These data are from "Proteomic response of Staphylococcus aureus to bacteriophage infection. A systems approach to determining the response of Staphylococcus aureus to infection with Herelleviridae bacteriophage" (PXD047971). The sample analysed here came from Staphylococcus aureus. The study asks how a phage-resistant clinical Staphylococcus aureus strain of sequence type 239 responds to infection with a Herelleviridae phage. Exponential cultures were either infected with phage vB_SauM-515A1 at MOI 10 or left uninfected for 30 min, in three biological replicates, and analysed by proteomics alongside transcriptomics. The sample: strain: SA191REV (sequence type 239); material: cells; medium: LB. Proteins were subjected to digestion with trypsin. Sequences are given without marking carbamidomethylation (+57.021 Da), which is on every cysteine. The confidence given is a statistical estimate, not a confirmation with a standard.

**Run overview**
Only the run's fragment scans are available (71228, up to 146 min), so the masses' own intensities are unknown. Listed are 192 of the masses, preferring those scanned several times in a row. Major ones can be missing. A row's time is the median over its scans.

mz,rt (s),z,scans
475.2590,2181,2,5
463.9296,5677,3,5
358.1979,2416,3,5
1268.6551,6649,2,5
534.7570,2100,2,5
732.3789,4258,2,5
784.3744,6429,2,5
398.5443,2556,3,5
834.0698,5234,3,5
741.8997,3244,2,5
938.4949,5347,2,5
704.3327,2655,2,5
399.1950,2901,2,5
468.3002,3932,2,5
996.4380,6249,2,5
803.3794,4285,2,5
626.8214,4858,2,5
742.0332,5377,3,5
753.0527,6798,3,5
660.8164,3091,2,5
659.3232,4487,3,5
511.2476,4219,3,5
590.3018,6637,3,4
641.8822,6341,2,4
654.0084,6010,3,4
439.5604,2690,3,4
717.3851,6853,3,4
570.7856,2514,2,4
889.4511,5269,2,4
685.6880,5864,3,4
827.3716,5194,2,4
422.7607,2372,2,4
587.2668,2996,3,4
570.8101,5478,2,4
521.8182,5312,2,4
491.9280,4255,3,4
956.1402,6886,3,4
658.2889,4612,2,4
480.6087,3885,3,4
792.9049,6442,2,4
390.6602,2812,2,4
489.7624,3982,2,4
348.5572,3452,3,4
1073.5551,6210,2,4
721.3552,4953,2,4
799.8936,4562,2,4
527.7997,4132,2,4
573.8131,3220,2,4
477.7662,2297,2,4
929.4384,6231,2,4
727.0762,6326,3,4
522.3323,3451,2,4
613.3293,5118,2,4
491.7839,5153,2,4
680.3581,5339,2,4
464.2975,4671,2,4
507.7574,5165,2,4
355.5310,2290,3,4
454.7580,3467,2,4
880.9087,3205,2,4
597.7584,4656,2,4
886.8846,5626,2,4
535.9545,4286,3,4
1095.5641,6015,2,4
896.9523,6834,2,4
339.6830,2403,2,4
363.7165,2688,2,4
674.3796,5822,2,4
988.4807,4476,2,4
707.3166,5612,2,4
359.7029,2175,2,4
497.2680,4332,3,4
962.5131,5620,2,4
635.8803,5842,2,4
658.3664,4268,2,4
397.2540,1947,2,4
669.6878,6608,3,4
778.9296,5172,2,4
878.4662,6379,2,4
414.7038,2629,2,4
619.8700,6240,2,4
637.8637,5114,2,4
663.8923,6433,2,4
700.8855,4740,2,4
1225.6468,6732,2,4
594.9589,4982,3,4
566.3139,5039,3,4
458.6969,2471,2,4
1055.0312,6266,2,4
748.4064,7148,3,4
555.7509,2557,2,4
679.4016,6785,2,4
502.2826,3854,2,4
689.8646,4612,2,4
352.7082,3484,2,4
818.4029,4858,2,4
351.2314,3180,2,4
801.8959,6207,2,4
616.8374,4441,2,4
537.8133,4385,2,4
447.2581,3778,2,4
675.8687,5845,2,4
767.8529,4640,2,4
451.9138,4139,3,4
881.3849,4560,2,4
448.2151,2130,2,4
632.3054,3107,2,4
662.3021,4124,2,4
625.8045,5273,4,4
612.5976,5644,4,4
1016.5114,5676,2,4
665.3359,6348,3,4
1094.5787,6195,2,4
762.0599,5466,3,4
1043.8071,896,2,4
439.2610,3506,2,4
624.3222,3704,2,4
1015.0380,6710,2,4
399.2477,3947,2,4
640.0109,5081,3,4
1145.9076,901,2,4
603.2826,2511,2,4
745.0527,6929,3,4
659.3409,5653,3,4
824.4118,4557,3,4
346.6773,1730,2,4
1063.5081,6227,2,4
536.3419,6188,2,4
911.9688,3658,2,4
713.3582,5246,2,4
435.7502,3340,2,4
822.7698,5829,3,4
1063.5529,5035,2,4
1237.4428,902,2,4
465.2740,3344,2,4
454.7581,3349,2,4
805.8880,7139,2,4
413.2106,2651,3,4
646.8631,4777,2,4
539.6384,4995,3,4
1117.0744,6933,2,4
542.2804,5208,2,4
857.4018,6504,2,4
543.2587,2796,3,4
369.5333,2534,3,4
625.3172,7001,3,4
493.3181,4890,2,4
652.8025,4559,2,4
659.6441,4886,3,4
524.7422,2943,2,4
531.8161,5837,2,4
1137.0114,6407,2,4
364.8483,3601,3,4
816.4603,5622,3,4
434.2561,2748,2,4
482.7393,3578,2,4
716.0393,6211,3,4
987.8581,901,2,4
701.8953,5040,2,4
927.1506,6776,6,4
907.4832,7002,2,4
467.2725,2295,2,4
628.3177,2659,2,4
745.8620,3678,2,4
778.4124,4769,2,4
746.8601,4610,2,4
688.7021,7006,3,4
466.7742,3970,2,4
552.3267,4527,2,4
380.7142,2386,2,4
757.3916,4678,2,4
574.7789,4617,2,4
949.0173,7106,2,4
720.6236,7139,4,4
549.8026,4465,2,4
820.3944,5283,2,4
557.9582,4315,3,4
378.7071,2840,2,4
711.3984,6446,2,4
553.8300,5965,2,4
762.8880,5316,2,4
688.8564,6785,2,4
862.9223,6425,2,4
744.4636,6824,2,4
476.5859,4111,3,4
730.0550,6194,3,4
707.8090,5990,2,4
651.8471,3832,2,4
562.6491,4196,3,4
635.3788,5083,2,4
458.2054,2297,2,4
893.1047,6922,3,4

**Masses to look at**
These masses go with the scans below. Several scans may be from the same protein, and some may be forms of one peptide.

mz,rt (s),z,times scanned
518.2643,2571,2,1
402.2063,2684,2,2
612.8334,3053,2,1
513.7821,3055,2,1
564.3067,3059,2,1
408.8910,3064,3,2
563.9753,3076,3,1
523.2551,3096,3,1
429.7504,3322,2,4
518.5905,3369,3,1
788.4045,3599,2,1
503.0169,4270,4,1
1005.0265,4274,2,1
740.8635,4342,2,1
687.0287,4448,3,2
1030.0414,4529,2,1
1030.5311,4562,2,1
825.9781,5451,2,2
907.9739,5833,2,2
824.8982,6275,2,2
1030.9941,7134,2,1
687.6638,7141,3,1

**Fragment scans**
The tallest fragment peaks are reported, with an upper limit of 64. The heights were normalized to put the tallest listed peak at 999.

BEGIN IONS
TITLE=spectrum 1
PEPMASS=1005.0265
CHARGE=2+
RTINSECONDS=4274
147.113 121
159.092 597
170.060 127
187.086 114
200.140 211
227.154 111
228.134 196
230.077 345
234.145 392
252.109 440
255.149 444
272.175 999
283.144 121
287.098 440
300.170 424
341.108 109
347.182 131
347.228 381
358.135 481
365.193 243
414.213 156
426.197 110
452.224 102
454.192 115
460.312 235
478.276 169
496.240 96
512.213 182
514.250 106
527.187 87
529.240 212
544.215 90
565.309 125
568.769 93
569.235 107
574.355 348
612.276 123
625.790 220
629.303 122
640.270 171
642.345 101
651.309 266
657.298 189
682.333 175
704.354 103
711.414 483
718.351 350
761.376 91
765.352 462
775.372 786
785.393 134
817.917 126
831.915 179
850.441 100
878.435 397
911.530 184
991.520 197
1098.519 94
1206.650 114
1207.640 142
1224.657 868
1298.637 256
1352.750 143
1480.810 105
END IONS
First choice: WLNDGAKPTDTVHNILSK
Conf.: very strong, 99%
Peak assignments: 272.175 a2+; 1224.657 y11+; 775.372 b14++; 159.092 Imm-W; 711.414 y6+; 358.135 int(NDGA); 252.109 int(HN); 287.098 int(NDG); 300.170 b2+; 234.145 y2+; 347.228 y3+; 718.351 b13++; 574.355 y5+; 230.077 int(ND); 651.309 int(PTDTVH); 1298.637 b12+; 365.193 int(HNI); 460.312 y4+; 529.240 b4+; 200.140 int(AK); 228.134 int(LN); 657.298 b6+; 911.530 y8+; 512.213 b4-NH3+; 831.915 b15++; 640.270 b6-NH3+; 478.276 int(HNIL); 414.213 b3+; 1352.750 y12+; 1207.640 y11-NH3+; 785.393 b7+; 629.303 a6+; 147.113 y1+; 1206.650 y11-H2O+; 569.235 b5-NH3+; 514.250 int(PTDTV); 1480.810 y14+; 452.224 int(TVHN); 1098.519 b10+

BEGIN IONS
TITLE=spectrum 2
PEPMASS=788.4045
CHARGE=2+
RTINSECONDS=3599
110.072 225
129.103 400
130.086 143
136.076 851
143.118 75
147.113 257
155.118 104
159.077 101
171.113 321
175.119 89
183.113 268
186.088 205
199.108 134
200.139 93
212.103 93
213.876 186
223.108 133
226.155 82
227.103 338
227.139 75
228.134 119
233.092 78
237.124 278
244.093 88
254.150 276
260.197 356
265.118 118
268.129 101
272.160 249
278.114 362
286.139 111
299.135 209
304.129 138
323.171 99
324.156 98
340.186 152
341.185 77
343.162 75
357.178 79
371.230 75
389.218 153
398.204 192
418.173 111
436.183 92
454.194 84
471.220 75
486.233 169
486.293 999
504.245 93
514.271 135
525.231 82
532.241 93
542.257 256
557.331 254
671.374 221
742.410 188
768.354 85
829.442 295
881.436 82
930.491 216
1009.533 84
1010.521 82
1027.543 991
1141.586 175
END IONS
First choice: IGTYNPTSANAPEIK
Conf.: very strong, 99%
Peak assignments: 486.293 y4+; 1027.543 y10+; 136.076 Imm-Y; 129.103 y1-H2O+; 278.114 int(YN); 260.197 y2+; 227.103 int(PE); 171.113 b2+; 829.442 y8+; 237.124 int(TY-CO); 254.150 b3-H2O+; 147.113 y1+; 542.257 int(PTSANA); 557.331 y5+; 272.160 b3+; 671.374 y6+; 930.491 y9+; 186.088 int(AN); 742.410 y7+; 1141.586 y11+; 340.186 int(PEI); 130.086 y1-NH3+; 514.271 y10++; 199.108 int(PT); 265.118 int(TY); 286.139 int(PTS); 159.077 int(GT); 268.129 int(PTS-H2O); 532.241 b5-NH3+; 212.103 int(NP); 436.183 int(GTYN); 1009.533 y10-H2O+; 1010.521 y10-NH3+; 357.178 int(PTSA); 471.220 int(PTSAN); 371.230 y3-H2O+; 143.118 a2+

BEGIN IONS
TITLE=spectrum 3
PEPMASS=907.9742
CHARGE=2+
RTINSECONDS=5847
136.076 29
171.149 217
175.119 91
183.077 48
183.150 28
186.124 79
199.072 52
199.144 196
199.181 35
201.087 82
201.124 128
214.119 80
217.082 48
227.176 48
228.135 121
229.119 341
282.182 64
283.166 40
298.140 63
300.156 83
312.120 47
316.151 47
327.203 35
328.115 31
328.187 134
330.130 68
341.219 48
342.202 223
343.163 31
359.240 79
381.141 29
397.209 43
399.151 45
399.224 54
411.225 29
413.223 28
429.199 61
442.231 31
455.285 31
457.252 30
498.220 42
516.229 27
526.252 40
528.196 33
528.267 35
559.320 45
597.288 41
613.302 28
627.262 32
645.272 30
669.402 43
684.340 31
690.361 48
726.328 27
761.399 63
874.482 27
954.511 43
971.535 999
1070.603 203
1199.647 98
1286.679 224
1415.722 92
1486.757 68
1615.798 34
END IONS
First choice: unknown

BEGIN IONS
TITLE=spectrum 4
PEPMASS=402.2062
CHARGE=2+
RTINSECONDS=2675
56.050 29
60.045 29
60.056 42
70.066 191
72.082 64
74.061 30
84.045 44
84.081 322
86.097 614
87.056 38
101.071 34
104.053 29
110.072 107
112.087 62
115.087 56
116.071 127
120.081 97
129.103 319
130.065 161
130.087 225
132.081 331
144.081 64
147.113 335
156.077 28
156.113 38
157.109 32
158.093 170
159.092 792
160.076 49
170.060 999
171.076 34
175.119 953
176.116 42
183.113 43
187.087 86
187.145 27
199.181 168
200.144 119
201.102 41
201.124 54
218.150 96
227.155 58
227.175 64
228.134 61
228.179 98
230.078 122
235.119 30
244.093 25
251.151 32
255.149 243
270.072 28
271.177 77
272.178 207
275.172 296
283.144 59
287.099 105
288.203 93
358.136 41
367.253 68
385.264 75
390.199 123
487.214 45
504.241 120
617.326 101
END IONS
First choice: WLNDGAK
Conf.: very strong, 99%
Peak assignments: 159.092 Imm-W; 86.097 Imm-L/I; 147.113 y1+; 84.081 Imm-K-NH3; 129.103 y1-H2O+; 275.172 y3+; 130.087 y1-NH3+; 272.178 a2+; 390.199 y4+; 504.241 y5+; 287.099 int(NDG); 617.326 y6+; 218.150 y2+; 187.087 y4-NH3++; 201.124 y2-NH3+; 487.214 y5-NH3+; 358.136 int(NDGA); 87.056 Imm-N; 244.093 int(DGA)

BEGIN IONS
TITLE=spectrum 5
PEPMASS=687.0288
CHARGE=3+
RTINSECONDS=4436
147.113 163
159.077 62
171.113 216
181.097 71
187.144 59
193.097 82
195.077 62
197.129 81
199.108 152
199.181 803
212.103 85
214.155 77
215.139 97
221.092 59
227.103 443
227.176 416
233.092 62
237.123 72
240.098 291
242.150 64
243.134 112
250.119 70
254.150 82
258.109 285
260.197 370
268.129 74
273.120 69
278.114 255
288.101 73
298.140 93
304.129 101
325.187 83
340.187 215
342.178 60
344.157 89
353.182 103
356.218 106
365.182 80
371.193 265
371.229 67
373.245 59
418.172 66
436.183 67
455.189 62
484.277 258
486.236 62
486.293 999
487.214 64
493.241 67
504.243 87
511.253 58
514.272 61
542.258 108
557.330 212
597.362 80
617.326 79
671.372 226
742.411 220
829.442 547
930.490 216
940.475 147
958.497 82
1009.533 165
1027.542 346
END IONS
Relative to scan 2, this peptide measures about 483.27 Da heavier. Shared peaks include scan 2's y4+, y5+, y6+, y7+, y8+, y9+, y10+ and y10++.
First choice: IIEQIGTYNPTSANAPEIK
Conf.: very strong, 99%
Peak assignments: 486.293 y4+; 199.181 a2+; 829.442 y8+; 227.103 int(PE); 227.176 b2+; 260.197 y2+; 1027.542 y10+; 240.098 int(EQ-H2O); 258.109 int(EQ); 371.193 int(IEQ); 484.277 b4+; 278.114 int(YN); 671.372 y6+; 742.411 y7+; 171.113 int(IG); 930.490 y9+; 340.187 int(PEI); 557.330 y5+; 1009.533 y10-H2O+; 147.113 y1+; 199.108 int(PT); 243.134 int(IE); 542.258 int(PTSANA); 356.218 b3+; 353.182 int(IEQ-H2O); 215.139 int(IE-CO); 298.140 int(APE); 344.157 int(SANA); 212.103 int(NP); 597.362 b5+; 214.155 int(QI-CO); 181.097 int(PT-H2O); 250.119 int(YN-CO); 273.120 int(SAN); 371.229 y3-H2O+; 436.183 int(GTYN); 242.150 int(QI); 159.077 int(GT); 514.272 y10++

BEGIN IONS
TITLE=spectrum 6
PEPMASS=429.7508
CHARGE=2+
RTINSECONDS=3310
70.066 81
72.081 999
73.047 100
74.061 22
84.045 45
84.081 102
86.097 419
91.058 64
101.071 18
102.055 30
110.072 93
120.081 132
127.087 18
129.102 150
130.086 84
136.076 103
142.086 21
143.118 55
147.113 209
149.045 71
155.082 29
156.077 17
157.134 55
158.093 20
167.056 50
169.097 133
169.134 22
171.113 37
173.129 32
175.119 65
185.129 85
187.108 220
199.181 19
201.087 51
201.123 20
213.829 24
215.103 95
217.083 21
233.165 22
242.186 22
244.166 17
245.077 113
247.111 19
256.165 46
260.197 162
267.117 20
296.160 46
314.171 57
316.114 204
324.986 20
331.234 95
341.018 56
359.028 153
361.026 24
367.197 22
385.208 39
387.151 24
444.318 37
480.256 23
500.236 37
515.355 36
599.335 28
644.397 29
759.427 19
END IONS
First choice: VDEALALK
Conf.: very strong, 99%
Peak assignments: 72.081 Imm-V; 86.097 Imm-L/I; 187.108 a2+; 147.113 y1+; 316.114 int(DEA); 260.197 y2+; 129.102 y1-H2O+; 245.077 int(DE); 84.081 Imm-K-NH3; 331.234 y3+; 215.103 b2+; 185.129 int(AL); 130.086 y1-NH3+; 314.171 int(EAL); 157.134 int(AL-CO); 201.087 int(EA); 256.165 int(ALA); 296.160 int(EAL-H2O); 84.045 Imm-E-H2O; 385.208 int(EALA); 444.318 y4+; 515.355 y5+; 102.055 Imm-E; 644.397 y6+; 242.186 y2-H2O+; 217.083 int(DE-CO); 759.427 y7+

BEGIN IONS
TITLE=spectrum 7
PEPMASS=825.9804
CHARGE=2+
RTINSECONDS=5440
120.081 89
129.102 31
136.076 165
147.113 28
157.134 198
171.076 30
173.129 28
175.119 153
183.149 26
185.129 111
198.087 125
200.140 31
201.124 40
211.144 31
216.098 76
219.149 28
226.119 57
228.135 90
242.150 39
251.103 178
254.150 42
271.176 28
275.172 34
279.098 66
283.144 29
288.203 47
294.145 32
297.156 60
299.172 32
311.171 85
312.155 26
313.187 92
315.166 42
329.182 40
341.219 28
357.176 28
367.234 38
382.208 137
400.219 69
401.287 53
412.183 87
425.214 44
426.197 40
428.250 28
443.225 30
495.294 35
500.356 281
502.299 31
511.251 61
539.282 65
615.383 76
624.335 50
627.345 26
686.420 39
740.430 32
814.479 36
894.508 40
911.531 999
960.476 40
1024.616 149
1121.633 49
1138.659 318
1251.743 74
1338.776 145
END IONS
First choice: AIQSLNLPQADVIIR
Conf.: very strong, 99%
Peak assignments: 911.531 y8+; 1138.659 y10+; 500.356 y4+; 157.134 a2+; 175.119 y1+; 1024.616 y9+; 1338.776 y12+; 382.208 b4-H2O+; 198.087 int(QS-H2O); 185.129 b2+; 313.187 b3+; 228.135 int(LN); 412.183 int(PQAD); 311.171 int(IQS-H2O); 615.383 y5+; 216.098 int(QS); 1251.743 y11+; 400.219 b4+; 511.251 int(PQADV); 297.156 int(PQA); 226.119 int(PQ); 401.287 y3+; 624.335 int(PQADVI); 1121.633 y10-NH3+; 288.203 y2+; 315.166 int(SLN); 329.182 int(IQS); 201.124 int(SL); 894.508 y8-NH3+; 242.150 int(IQ); 686.420 y6+; 814.479 y7+; 495.294 b5-H2O+; 740.430 b7+; 200.140 int(LN-CO); 211.144 int(LP); 443.225 int(QSLN); 173.129 int(SL-CO); 428.250 int(SLNL); 341.219 int(LNL); 271.176 y2-NH3+; 183.149 int(LP-CO); 627.345 b6+

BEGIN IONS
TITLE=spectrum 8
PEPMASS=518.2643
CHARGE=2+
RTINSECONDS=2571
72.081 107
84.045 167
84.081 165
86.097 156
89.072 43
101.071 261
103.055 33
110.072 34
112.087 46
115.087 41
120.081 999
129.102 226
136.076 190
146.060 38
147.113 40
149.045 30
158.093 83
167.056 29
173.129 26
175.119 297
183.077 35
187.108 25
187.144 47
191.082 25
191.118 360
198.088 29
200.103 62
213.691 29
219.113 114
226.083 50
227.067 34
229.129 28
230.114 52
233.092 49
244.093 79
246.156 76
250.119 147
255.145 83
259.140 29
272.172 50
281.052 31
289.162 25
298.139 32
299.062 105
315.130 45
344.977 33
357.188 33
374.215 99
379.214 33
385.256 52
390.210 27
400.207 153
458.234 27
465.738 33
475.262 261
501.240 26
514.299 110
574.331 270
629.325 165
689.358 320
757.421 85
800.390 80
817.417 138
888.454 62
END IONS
First choice: FAQDVTQAR
Conf.: very strong, 99%
Peak assignments: 120.081 Imm-F; 191.118 a2+; 689.358 y6+; 175.119 y1+; 574.331 y5+; 101.071 Imm-Q; 475.262 y4+; 84.045 Imm-Q-NH3; 400.207 y7-H2O++; 817.417 y7+; 219.113 b2+; 72.081 Imm-V; 374.215 y3+; 158.093 y1-NH3+; 800.390 y7-NH3+; 244.093 int(QD); 246.156 y2+; 888.454 y8+; 200.103 int(AQ); 230.114 int(TQ); 112.087 Imm-R-NH3; 315.130 int(AQD); 357.188 y3-NH3+; 229.129 y2-NH3+; 458.234 y4-NH3+
Likely co-fragmented peptide: NYKDELPR, charge 2, m/z 517.77; its peaks: 272.172 y2+; 385.256 y3+; 514.299 y4+; 629.325 y5+; 757.421 y6+

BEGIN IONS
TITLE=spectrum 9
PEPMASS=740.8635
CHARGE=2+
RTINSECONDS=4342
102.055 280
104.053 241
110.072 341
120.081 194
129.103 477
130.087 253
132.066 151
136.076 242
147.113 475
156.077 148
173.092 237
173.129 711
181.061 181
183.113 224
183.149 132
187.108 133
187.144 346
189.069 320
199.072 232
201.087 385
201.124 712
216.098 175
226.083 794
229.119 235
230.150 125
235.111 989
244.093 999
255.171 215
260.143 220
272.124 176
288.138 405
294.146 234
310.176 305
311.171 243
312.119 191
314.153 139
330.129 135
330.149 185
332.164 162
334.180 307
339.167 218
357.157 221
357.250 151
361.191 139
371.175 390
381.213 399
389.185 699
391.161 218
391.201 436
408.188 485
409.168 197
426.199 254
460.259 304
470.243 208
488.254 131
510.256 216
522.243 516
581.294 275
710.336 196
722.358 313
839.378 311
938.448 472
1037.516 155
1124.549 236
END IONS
First choice: ENLSVVEEAEAYK
Conf.: very strong, 99%
Peak assignments: 244.093 b2+; 226.083 b2-H2O+; 129.103 y1-H2O+; 147.113 y1+; 938.448 y8+; 381.213 y3+; 839.378 y7+; 310.176 y2+; 102.055 a1+; 581.294 y5+; 426.199 b4-H2O+; 130.087 y1-NH3+; 136.076 Imm-Y; 1124.549 y10+; 339.167 b3-H2O+; 510.256 y4+; 710.336 y6+; 312.119 int(EEA-H2O); 272.124 int(AEA); 216.098 a2+; 1037.516 y9+; 330.129 int(EEA)

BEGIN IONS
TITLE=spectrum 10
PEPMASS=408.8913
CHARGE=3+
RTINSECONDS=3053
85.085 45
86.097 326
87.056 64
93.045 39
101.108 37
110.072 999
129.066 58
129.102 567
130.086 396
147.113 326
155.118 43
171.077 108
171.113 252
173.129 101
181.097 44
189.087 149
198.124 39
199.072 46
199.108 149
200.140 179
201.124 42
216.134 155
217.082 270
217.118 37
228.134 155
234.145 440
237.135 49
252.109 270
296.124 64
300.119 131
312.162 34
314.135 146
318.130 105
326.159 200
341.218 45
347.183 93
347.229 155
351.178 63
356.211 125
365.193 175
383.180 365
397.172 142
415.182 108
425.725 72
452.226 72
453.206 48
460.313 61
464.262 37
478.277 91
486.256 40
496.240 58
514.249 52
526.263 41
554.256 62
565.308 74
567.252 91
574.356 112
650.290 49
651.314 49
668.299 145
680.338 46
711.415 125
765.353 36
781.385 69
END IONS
Against scan 1, the neutral mass is about 784.39 Da lighter. The peaks in common include scan 1's y1+, y2+, y3+, y4+, y5+ and y6+. Moved by the same mass, divided by the ion's charge: scan 1's b10+ to 314.135 (b3+ here), b12+ to 514.249 (b5+ here), b13++ to 326.159 (b6++ here), b14++ to 383.180 (b7++ here).
First choice: PTDTVHNILSK
Conf.: very strong, 99%
Peak assignments: 110.072 Imm-H; 129.102 y1-H2O+; 234.145 y2+; 130.086 y1-NH3+; 383.180 b7++; 86.097 Imm-L/I; 147.113 y1+; 217.082 int(TD); 252.109 int(HN); 171.113 a2+; 326.159 b6++; 200.140 int(NI-CO); 365.193 int(HNI); 228.134 int(NI); 216.134 y2-H2O+; 347.229 y3+; 199.108 b2+; 189.087 int(TD-CO); 314.135 b3+; 397.172 b4-H2O+; 300.119 int(TDT-H2O); 356.211 y6++; 711.415 y6+; 574.356 y5+; 415.182 b4+; 318.130 int(TDT); 173.129 int(TV-CO); 478.277 int(HNIL); 452.226 int(TVHN); 87.056 Imm-N; 296.124 b3-H2O+; 351.178 int(VHN); 460.313 y4+; 496.240 b5-H2O+; 514.249 b5+; 237.135 int(VH); 651.314 b6+; 453.206 int(DTVH); 199.072 int(TD-H2O); 341.218 int(NIL); 181.097 b2-H2O+; 201.124 int(TV); 486.256 a5+; 217.118 y2-NH3+; 101.108 Imm-K; 464.262 int(VHNI); 765.353 b7+

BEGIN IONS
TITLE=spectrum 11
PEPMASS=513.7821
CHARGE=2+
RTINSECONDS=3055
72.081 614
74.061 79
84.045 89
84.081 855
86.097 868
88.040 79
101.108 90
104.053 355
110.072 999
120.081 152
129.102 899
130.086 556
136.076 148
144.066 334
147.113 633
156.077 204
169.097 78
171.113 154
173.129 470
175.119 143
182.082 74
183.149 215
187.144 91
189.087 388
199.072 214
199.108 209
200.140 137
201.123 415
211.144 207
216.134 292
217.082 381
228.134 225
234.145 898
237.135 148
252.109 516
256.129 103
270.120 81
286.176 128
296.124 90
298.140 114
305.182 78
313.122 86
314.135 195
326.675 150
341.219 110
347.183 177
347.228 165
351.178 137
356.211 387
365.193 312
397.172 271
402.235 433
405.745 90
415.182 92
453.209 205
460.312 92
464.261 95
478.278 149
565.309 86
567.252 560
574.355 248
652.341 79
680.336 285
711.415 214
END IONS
Against scan 10, the neutral mass is about 198.10 Da lighter. Recurring here: scan 10's y1+, y2+, y3+, y4+, y5+, y6+ and y6++. Moved by the same mass: that scan's b4+ to 217.082 (b2+ here), b6+ to 453.209 (b4+ here), b7+ to 567.252 (b5+ here).
First choice: DTVHNILSK
Conf.: very strong, 99%
Peak assignments: 110.072 Imm-H; 129.102 y1-H2O+; 234.145 y2+; 86.097 Imm-L/I; 84.081 Imm-K-NH3; 147.113 y1+; 72.081 Imm-V; 567.252 b5+; 130.086 y1-NH3+; 252.109 int(HN); 173.129 int(TV-CO); 201.123 int(TV); 189.087 a2+; 356.211 y6++; 217.082 b2+; 365.193 int(HNI); 216.134 y2-H2O+; 680.336 b6+; 574.355 y5+; 228.134 int(NI); 711.415 y6+; 199.072 b2-H2O+; 453.209 b4+; 347.228 y3+; 478.278 int(HNIL); 237.135 int(VH); 351.178 int(VHN); 200.140 int(NI-CO); 298.140 b3-H2O+; 341.219 int(NIL); 464.261 int(VHNI); 460.312 y4+; 405.745 y7++; 101.108 Imm-K; 74.061 Imm-T; 88.040 a1+; 652.341 a6+

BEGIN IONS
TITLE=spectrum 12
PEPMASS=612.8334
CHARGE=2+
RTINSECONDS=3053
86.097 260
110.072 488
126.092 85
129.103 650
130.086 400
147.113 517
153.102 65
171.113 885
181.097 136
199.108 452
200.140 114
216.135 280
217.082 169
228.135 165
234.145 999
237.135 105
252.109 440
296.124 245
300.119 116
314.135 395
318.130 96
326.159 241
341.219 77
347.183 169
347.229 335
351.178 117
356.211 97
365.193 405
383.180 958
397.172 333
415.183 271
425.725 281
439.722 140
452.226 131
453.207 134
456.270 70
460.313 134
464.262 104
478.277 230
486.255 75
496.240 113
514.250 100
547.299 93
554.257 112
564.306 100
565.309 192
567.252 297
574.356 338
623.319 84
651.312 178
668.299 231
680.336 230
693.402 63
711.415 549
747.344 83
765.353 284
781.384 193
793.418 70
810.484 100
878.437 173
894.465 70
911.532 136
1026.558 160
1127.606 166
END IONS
Same neutral mass as scan 10, at another charge and at about the same time. The peaks in common include scan 10's b7++, y1+, y2+, y3+, y4+, y5+, y6+ and y6++.
First choice: PTDTVHNILSK
Conf.: very strong, 99%
Peak assignments: 234.145 y2+; 383.180 b7++; 171.113 a2+; 129.103 y1-H2O+; 711.415 y6+; 147.113 y1+; 110.072 Imm-H; 199.108 b2+; 252.109 int(HN); 365.193 int(HNI); 130.086 y1-NH3+; 314.135 b3+; 574.356 y5+; 347.229 y3+; 397.172 b4-H2O+; 765.353 b7+; 216.135 y2-H2O+; 415.183 b4+; 86.097 Imm-L/I; 296.124 b3-H2O+; 326.159 b6++; 478.277 int(HNIL); 651.312 b6+; 878.437 b8+; 217.082 int(TD); 1127.606 y10+; 228.135 int(NI); 1026.558 y9+; 439.722 b8++; 181.097 b2-H2O+; 911.532 y8+; 453.207 int(DTVH); 460.313 y4+; 452.226 int(TVHN); 351.178 int(VHN); 300.119 int(TDT-H2O); 200.140 int(NI-CO); 496.240 b5-H2O+; 237.135 int(VH); 464.262 int(VHNI); 810.484 y7+; 514.250 b5+; 564.306 y10++; 356.211 y6++; 318.130 int(TDT); 623.319 a6+; 747.344 b7-H2O+; 341.219 int(NIL); 486.255 a5+; 456.270 y8++; 693.402 y6-H2O+

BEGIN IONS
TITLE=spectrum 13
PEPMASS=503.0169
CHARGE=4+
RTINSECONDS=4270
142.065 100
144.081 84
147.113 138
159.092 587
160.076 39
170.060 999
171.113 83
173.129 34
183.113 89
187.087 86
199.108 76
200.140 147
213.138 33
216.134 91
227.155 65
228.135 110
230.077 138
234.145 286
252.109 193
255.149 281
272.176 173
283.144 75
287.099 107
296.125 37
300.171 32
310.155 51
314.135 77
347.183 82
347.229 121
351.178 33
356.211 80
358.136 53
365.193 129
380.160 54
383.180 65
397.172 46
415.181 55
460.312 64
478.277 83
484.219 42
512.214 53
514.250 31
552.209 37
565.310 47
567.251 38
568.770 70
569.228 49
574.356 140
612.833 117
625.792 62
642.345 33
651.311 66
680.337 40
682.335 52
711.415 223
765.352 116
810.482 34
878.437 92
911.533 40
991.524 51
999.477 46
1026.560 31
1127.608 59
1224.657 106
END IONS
The same neutral mass as scan 1, at another charge and at about the same time. Recurring here: scan 1's y1+, y2+, y3+, y4+, y5+, y6+, y8+ and y11+.
First choice: WLNDGAKPTDTVHNILSK
Conf.: very strong, 99%
Peak assignments: 159.092 Imm-W; 234.145 y2+; 711.415 y6+; 272.176 a2+; 574.356 y5+; 147.113 y1+; 365.193 int(HNI); 347.229 y3+; 612.833 y11++; 287.099 int(NDG); 1224.657 y11+; 216.134 y2-H2O+; 478.277 int(HNIL); 356.211 y6++; 314.135 int(PTD); 651.311 int(PTDTVH); 460.312 y4+; 1127.608 y10+; 415.181 int(PTDT); 358.136 int(NDGA); 512.214 b4-NH3+; 911.533 y8+; 296.125 int(PTD-H2O); 810.482 y7+; 351.178 int(VHN); 300.171 b2+; 1026.560 y9+; 514.250 int(PTDTV)

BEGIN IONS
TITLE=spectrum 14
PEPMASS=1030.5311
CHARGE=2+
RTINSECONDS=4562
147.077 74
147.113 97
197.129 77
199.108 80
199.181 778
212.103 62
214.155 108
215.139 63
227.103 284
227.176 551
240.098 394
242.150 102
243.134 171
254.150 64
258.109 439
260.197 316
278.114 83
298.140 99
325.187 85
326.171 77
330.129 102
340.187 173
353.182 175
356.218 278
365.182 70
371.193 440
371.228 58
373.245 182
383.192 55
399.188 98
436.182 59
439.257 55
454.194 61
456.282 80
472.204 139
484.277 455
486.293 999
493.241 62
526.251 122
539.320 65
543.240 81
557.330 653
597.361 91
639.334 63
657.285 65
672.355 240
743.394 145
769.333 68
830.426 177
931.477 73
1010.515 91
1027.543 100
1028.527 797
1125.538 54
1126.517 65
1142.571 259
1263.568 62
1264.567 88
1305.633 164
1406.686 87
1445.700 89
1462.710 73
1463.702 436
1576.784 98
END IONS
Compared with scan 5, this peptide measures about 0.98 Da heavier. Shared peaks include that scan's b2+, b3+, b4+, b5+, y1+, y2+, y4+ and y5+. Shifted by that mass: that scan's y6+ to 672.355, y7+ to 743.394, y8+ to 830.426, y9+ to 931.477, y10+ to 1028.527.
First choice: IIEQIGTYNPTSAN[Deamidated]APEIK
Conf.: very strong, 99%
Peak assignments: 486.293 y4+; 1028.527 y10+; 199.181 a2+; 557.330 y5+; 227.176 b2+; 484.277 b4+; 371.193 int(IEQ); 258.109 int(EQ); 1463.702 y14+; 240.098 int(EQ-H2O); 260.197 y2+; 227.103 int(PE); 356.218 b3+; 1142.571 y11+; 672.355 y6+; 830.426 y8+; 353.182 int(IEQ-H2O); 340.187 int(PEI); 243.134 int(IE); 1305.633 y12+; 743.394 y7+; 472.204 int(PTSAN[Deamidated]); 214.155 int(QI-CO); 242.150 int(QI); 298.140 int(APE); 1576.784 y15+; 147.113 y1+; 1010.515 y10-H2O+; 597.361 b5+; 1445.700 y14-H2O+; 1406.686 y13+; 278.114 int(YN); 543.240 int(PTSAN[Deamidated]A); 456.282 a4+; 199.108 int(PT); 931.477 y9+; 539.320 y5-H2O+; 215.139 int(IE-CO); 212.103 int(NP); 436.182 int(GTYN); 371.228 y3-H2O+; 1125.538 y11-NH3+

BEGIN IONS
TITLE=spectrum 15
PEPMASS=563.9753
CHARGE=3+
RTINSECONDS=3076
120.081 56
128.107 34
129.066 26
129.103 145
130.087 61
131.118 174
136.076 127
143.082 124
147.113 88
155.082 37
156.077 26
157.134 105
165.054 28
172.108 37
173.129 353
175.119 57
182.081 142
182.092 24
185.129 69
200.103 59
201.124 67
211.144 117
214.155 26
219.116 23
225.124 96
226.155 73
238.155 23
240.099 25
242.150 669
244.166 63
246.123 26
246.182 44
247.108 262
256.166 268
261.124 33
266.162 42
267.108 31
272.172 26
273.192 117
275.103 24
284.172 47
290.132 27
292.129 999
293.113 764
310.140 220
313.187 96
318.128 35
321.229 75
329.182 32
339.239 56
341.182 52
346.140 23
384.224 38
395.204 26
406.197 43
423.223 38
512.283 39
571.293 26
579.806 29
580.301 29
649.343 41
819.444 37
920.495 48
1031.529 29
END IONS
First choice: SIQAIQQTGLHVEHK at M+1
Conf.: strong, 90%
Peak assignments: 173.129 a2+; 129.103 y1-H2O+; 147.113 y1+; 201.124 b2+; 130.087 y1-NH3+; 920.495 y8+; 284.172 y2+; 266.162 y2-H2O+; 649.343 y5+; 512.283 y4+; 819.444 y7+; 329.182 b3+; 580.301 y10-NH3++; 1031.529 y9-NH3+; 579.806 y10-H2O++; 395.204 y3-H2O+

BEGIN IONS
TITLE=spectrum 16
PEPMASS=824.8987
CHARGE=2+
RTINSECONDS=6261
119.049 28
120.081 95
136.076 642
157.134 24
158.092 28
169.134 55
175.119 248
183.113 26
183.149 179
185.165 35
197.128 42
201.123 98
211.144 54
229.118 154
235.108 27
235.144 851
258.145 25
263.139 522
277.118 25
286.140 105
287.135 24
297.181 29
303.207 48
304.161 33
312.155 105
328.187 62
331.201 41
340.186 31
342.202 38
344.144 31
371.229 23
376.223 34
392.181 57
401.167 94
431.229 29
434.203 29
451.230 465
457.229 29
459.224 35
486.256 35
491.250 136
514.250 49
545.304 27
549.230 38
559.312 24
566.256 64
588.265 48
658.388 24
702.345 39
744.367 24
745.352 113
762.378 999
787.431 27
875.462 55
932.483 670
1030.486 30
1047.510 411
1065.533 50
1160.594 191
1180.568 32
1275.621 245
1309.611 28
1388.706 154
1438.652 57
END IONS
First choice: PIEEDMFEIIAGER
Conf.: strong, 95%
Peak assignments: 175.119 y1+; 183.149 a2+; 120.081 Imm-F; 1438.652 y12+; 211.144 b2+; 1065.533 y9+; 304.161 y2+; 1180.568 y10+; 340.186 b3+; 158.092 y1-NH3+; 1309.611 y11+; 787.431 y7+; 545.304 y5+; 658.388 y6+; 287.135 y2-NH3+

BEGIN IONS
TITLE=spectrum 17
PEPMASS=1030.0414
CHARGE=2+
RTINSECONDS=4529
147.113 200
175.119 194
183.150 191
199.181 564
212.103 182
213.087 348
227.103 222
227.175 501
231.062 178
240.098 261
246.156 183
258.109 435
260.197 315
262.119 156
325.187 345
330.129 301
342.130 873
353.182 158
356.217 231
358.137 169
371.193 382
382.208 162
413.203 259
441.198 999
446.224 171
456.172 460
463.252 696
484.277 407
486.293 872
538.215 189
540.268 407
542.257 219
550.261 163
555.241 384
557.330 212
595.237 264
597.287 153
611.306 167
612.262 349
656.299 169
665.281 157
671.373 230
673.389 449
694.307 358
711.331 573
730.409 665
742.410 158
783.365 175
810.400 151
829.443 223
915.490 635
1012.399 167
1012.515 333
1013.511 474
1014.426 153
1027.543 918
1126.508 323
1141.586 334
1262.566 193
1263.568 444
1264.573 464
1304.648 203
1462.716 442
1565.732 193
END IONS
Same neutral mass as scan 5, at another charge, but 2 min later. The peaks in common include scan 5's y1+, y2+, y4+, y5+, y6+, y7+, y8+ and y10+.
First choice: IIEQIGTYNPTSANAPEIK
Conf.: very strong, 99%
Peak assignments: 1027.543 y10+; 486.293 y4+; 199.181 a2+; 227.175 b2+; 1462.716 y14+; 484.277 b4+; 371.193 int(IEQ); 1141.586 y11+; 260.197 y2+; 356.217 b3+; 671.373 y6+; 829.443 y8+; 542.257 int(PTSANA); 557.330 y5+; 1304.648 y12+; 147.113 y1+; 353.182 int(IEQ-H2O); 742.410 y7+

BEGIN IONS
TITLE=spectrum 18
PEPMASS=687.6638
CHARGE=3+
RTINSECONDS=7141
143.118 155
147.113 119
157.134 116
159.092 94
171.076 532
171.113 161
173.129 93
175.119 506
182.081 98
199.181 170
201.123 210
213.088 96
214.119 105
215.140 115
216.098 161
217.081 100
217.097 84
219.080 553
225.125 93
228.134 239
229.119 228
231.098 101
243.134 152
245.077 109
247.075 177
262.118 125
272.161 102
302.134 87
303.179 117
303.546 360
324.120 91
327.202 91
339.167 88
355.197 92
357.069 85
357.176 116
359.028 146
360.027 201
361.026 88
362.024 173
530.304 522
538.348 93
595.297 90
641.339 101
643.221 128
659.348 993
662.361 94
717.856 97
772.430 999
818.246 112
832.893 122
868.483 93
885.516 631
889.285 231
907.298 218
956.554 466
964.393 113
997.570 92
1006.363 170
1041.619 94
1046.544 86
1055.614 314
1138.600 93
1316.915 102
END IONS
First choice: DMDDEETAVVALIENIQR
Conf.: very strong, 99%
Peak assignments: 772.430 y6+; 659.348 y5+; 885.516 y7+; 219.080 a2+; 530.304 y4+; 175.119 y1+; 956.554 y8+; 1055.614 y9+; 228.134 int(NI); 889.285 b8-H2O+; 907.298 b8+; 247.075 b2+; 1006.363 b9+; 171.113 int(AV); 143.118 int(AV-CO); 243.134 int(IE); 303.179 y2+; 357.176 int(IEN); 215.140 int(IE-CO); 818.246 b7-H2O+; 245.077 int(DE); 272.161 int(TAV); 641.339 y5-H2O+; 231.098 int(ET); 217.081 int(DE-CO); 213.088 int(ET-H2O); 225.125 int(IE-H2O); 868.483 y7-NH3+; 339.167 int(IEN-H2O); 302.134 int(ETA)

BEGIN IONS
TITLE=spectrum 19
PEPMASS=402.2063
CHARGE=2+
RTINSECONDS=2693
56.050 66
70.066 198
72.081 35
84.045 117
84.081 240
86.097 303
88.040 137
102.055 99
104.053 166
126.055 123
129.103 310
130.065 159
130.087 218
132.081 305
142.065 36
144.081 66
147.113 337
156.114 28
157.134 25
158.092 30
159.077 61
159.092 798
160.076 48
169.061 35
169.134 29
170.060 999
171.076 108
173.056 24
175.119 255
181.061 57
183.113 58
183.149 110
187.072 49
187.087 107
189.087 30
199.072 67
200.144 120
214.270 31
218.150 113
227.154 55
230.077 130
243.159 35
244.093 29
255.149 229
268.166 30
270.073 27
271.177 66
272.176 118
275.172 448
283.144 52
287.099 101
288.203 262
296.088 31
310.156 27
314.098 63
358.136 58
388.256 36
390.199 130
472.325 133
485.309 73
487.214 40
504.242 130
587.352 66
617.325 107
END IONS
Same precursor as scan 4 and at about the same time. The peaks in common include scan 4's y1+, y2+, y3+, y4+, y5+ and y6+.
First choice: WLNDGAK
Conf.: very strong, 99%
Peak assignments: 159.092 Imm-W; 275.172 y3+; 147.113 y1+; 129.103 y1-H2O+; 86.097 Imm-L/I; 84.081 Imm-K-NH3; 130.087 y1-NH3+; 88.040 Imm-D; 390.199 y4+; 504.242 y5+; 272.176 a2+; 218.150 y2+; 187.087 y4-NH3++; 617.325 y6+; 287.099 int(NDG); 358.136 int(NDGA); 487.214 y5-NH3+; 244.093 int(DGA)

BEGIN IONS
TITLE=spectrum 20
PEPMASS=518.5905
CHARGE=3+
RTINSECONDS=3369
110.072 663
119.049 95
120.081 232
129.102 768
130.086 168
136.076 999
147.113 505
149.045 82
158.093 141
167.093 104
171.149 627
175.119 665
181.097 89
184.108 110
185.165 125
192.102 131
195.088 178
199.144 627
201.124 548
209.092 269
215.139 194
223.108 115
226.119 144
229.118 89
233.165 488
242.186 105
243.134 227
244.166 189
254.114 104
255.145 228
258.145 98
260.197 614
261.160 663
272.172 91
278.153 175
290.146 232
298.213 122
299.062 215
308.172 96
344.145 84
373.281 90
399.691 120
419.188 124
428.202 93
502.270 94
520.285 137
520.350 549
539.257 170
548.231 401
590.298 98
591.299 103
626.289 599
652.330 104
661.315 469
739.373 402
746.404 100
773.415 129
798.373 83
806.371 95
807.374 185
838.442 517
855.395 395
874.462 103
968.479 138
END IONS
First choice: NKDDIIGHIEEDR
Conf.: very strong, 99%
Peak assignments: 175.119 y1+; 110.072 Imm-H; 661.315 y5+; 548.231 y4+; 855.395 y7+; 290.146 y2+; 226.119 b2-NH3+; 158.093 y1-NH3+; 968.479 y8+; 419.188 y3+; 399.691 y6++; 308.172 int(IGH); 428.202 y7++; 344.145 int(DDI); 798.373 y6+
Likely co-fragmented peptide: VVVLSGGYSR, charge 2, m/z 518.79; its peaks: 199.144 b2+; 298.213 b3+; 539.257 y5+; 626.289 y6+; 739.373 y7+; 838.442 y8+

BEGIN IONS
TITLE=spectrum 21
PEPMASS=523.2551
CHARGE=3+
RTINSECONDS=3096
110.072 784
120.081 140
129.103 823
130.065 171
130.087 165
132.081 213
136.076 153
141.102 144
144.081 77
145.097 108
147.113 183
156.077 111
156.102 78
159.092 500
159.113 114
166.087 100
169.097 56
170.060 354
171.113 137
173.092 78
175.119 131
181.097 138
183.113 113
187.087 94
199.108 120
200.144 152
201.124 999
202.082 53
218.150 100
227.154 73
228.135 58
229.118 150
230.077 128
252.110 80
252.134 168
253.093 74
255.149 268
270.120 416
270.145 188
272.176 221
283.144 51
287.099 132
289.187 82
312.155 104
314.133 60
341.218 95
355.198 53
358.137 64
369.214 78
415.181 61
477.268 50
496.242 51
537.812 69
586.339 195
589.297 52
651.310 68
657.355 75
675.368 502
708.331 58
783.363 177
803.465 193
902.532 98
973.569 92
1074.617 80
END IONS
First choice: WLNDGAKPTDTVHN
Conf.: weak, 60%
Also possible: anything else - weak, 40%
Peak assignments: 110.072 Imm-H; 159.092 Imm-W; 270.120 y2+; 272.176 a2+; 783.363 y7+; 287.099 int(NDG); 252.110 y2-H2O+; 253.093 y2-NH3+; 651.310 int(PTDTVH); 358.137 int(NDGA); 415.181 int(PTDT); 314.133 int(PTD)

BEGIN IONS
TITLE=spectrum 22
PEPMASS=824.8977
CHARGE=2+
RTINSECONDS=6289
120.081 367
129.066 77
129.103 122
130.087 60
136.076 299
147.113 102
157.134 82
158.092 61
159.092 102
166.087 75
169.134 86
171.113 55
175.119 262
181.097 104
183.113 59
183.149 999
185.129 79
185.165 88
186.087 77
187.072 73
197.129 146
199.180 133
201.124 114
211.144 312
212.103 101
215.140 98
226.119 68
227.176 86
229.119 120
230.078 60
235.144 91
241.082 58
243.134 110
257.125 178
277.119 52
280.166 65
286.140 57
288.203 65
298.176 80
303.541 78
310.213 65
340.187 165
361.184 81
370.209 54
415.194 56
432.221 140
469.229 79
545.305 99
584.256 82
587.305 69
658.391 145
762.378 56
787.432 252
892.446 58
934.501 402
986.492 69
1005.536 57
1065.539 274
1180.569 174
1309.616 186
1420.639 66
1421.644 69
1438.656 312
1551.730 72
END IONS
The same precursor as scan 16 and at about the same time. The peaks in common include scan 16's y1+, y5+, y6+, y7+, y9+, y10+, y11+ and y12+.
First choice: PIEEDMFEIIAGER
Conf.: very strong, 99%
Peak assignments: 183.149 a2+; 934.501 y8+; 120.081 Imm-F; 211.144 b2+; 1438.656 y12+; 1065.539 y9+; 175.119 y1+; 787.432 y7+; 1309.616 y11+; 1180.569 y10+; 340.187 b3+; 658.391 y6+; 432.221 y4+; 199.180 int(II-CO); 243.134 int(IE); 545.305 y5+; 215.140 int(IE-CO); 227.176 int(II); 584.256 b5+; 157.134 int(IA-CO); 361.184 y3+; 469.229 b4+; 185.129 int(IA); 129.066 int(AG); 187.072 int(GE); 1551.730 y13+; 1421.644 y12-H2O+ isotope; 1420.639 y12-H2O+; 158.092 y1-NH3+; 415.194 y4-NH3+; 277.119 int(FE)

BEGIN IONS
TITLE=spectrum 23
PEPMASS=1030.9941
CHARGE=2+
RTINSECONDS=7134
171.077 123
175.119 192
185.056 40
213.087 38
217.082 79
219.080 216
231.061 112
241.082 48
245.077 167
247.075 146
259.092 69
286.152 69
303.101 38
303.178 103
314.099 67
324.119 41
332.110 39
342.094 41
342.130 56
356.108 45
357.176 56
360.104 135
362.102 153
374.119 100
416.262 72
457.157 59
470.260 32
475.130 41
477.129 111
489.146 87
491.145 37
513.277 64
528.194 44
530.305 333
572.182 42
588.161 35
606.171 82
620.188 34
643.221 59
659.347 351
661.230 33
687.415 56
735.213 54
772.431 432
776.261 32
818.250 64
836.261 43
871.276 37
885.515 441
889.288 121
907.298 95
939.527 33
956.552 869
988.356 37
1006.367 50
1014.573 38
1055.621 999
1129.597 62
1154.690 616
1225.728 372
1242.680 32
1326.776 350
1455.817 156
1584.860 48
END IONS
The same neutral mass as scan 18, at another charge and at about the same time. The peaks in common include scan 18's y1+, y2+, y4+, y5+, y6+, y7+, y8+ and y9+.
First choice: DMDDEETAVVALIENIQR
Conf.: very strong, 99%
Peak assignments: 1055.621 y9+; 956.552 y8+; 1154.690 y10+; 885.515 y7+; 772.431 y6+; 1225.728 y11+; 659.347 y5+; 1326.776 y12+; 530.305 y4+; 219.080 a2+; 175.119 y1+; 245.077 int(DE); 1455.817 y13+; 362.102 b3+; 247.075 b2+; 360.104 int(DDE); 889.288 b8-H2O+; 231.061 int(DD); 477.129 b4+; 303.178 y2+; 374.119 int(DEE); 907.298 b8+; 489.146 int(DDEE); 606.171 b5+; 217.082 int(DE-CO); 416.262 y3+; 286.152 y2-NH3+; 259.092 int(EE); 818.250 b7-H2O+; 513.277 y4-NH3+; 357.176 int(IEN); 735.213 b6+; 1006.367 b9+; 1584.860 y14+; 241.082 int(EE-H2O); 356.108 int(DEE-H2O); 836.261 b7+; 342.094 int(DDE-H2O); 988.356 b9-H2O+; 491.145 int(MDDE); 588.161 b5-H2O+; 939.527 y8-NH3+; 470.260 int(LIEN)

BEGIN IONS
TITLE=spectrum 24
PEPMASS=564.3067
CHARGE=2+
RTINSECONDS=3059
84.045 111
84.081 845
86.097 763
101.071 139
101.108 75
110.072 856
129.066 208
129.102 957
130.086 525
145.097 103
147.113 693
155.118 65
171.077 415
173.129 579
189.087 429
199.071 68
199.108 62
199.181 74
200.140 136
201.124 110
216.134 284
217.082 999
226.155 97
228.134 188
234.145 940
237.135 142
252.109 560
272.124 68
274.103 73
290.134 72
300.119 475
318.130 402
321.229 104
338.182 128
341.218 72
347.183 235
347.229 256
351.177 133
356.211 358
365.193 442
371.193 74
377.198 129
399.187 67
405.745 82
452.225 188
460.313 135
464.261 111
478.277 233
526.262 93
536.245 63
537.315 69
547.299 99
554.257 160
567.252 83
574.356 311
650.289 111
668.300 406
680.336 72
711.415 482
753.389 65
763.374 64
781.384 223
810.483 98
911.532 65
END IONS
Against scan 10, this peptide measures about 97.05 Da lighter. The peaks in common include scan 10's y1+, y2+, y3+, y4+, y5+, y6+ and y6++. Moved by the same mass: that scan's b3+ to 217.082 (b2+ here), b4+ to 318.130 (b3+ here), b6+ to 554.257 (b5+ here), b7+ to 668.300 (b6+ here).
First choice: TDTVHNILSK
Conf.: very strong, 99%
Peak assignments: 217.082 b2+; 129.102 y1-H2O+; 234.145 y2+; 110.072 Imm-H; 84.081 Imm-K-NH3; 86.097 Imm-L/I; 147.113 y1+; 173.129 int(TV-CO); 252.109 int(HN); 130.086 y1-NH3+; 711.415 y6+; 300.119 b3-H2O+; 365.193 int(HNI); 189.087 a2+; 668.300 b6+; 318.130 b3+; 356.211 y6++; 574.356 y5+; 216.134 y2-H2O+; 347.229 y3+; 478.277 int(HNIL); 781.384 b7+; 452.225 int(TVHN); 228.134 int(NI); 554.257 b5+; 237.135 int(VH); 200.140 int(NI-CO); 460.313 y4+; 351.177 int(VHN); 338.182 int(TVH); 650.289 b6-H2O+; 464.261 int(VHNI); 201.124 int(TV); 810.483 y7+; 526.262 a5+; 405.745 y7++; 101.108 Imm-K; 290.134 a3+; 341.218 int(NIL); 199.071 b2-H2O+; 399.187 b4-H2O+; 911.532 y8+; 753.389 a7+; 763.374 b7-H2O+; 536.245 b5-H2O+

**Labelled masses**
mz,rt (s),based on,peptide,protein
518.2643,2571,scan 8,FAQDVTQAR,noc
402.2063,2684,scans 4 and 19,WLNDGAK,rpsP
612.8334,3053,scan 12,PTDTVHNILSK,rpsP
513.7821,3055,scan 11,DTVHNILSK,rpsP
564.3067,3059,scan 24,TDTVHNILSK,rpsP
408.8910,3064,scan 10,PTDTVHNILSK,rpsP
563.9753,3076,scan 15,SIQAIQQTGLHVEHK at M+1,noc
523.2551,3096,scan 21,WLNDGAKPTDTVHN (uncertain),"rpsP, if the peptide is right"
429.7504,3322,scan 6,VDEALALK,rpsP
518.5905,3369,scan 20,NKDDIIGHIEEDR,noc
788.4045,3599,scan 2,IGTYNPTSANAPEIK,rpsP
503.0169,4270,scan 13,WLNDGAKPTDTVHNILSK,rpsP
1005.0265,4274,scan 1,WLNDGAKPTDTVHNILSK,rpsP
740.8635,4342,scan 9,ENLSVVEEAEAYK,noc
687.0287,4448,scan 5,IIEQIGTYNPTSANAPEIK,rpsP
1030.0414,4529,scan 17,IIEQIGTYNPTSANAPEIK,rpsP
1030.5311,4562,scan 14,IIEQIGTYNPTSAN[Deamidated]APEIK,rpsP
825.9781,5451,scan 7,AIQSLNLPQADVIIR,noc
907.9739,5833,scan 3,unknown,-
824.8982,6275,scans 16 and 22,PIEEDMFEIIAGER,noc
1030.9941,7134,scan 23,DMDDEETAVVALIENIQR,noc
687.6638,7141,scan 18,DMDDEETAVVALIENIQR,noc

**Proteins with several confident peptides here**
- Scans 1, 2, 4, 5, 6, 10, 11, 12, 13, 14, 17, 19 and 24: 8 peptides of Small ribosomal subunit protein bS16 (rpsP, P66439). These scans cover residues 33-77 of its 91 residues. Scan 21 may belong here too.
- Scans 7, 8, 9, 15, 16, 18, 20, 22 and 23: 7 peptides of Chromosome (Plasmid) partitioning protein ParB (noc, A0A0D1FYD1). These scans cover residues 13-25, 73-86, 90-135, 234-242 and 248-262 of its 279 residues.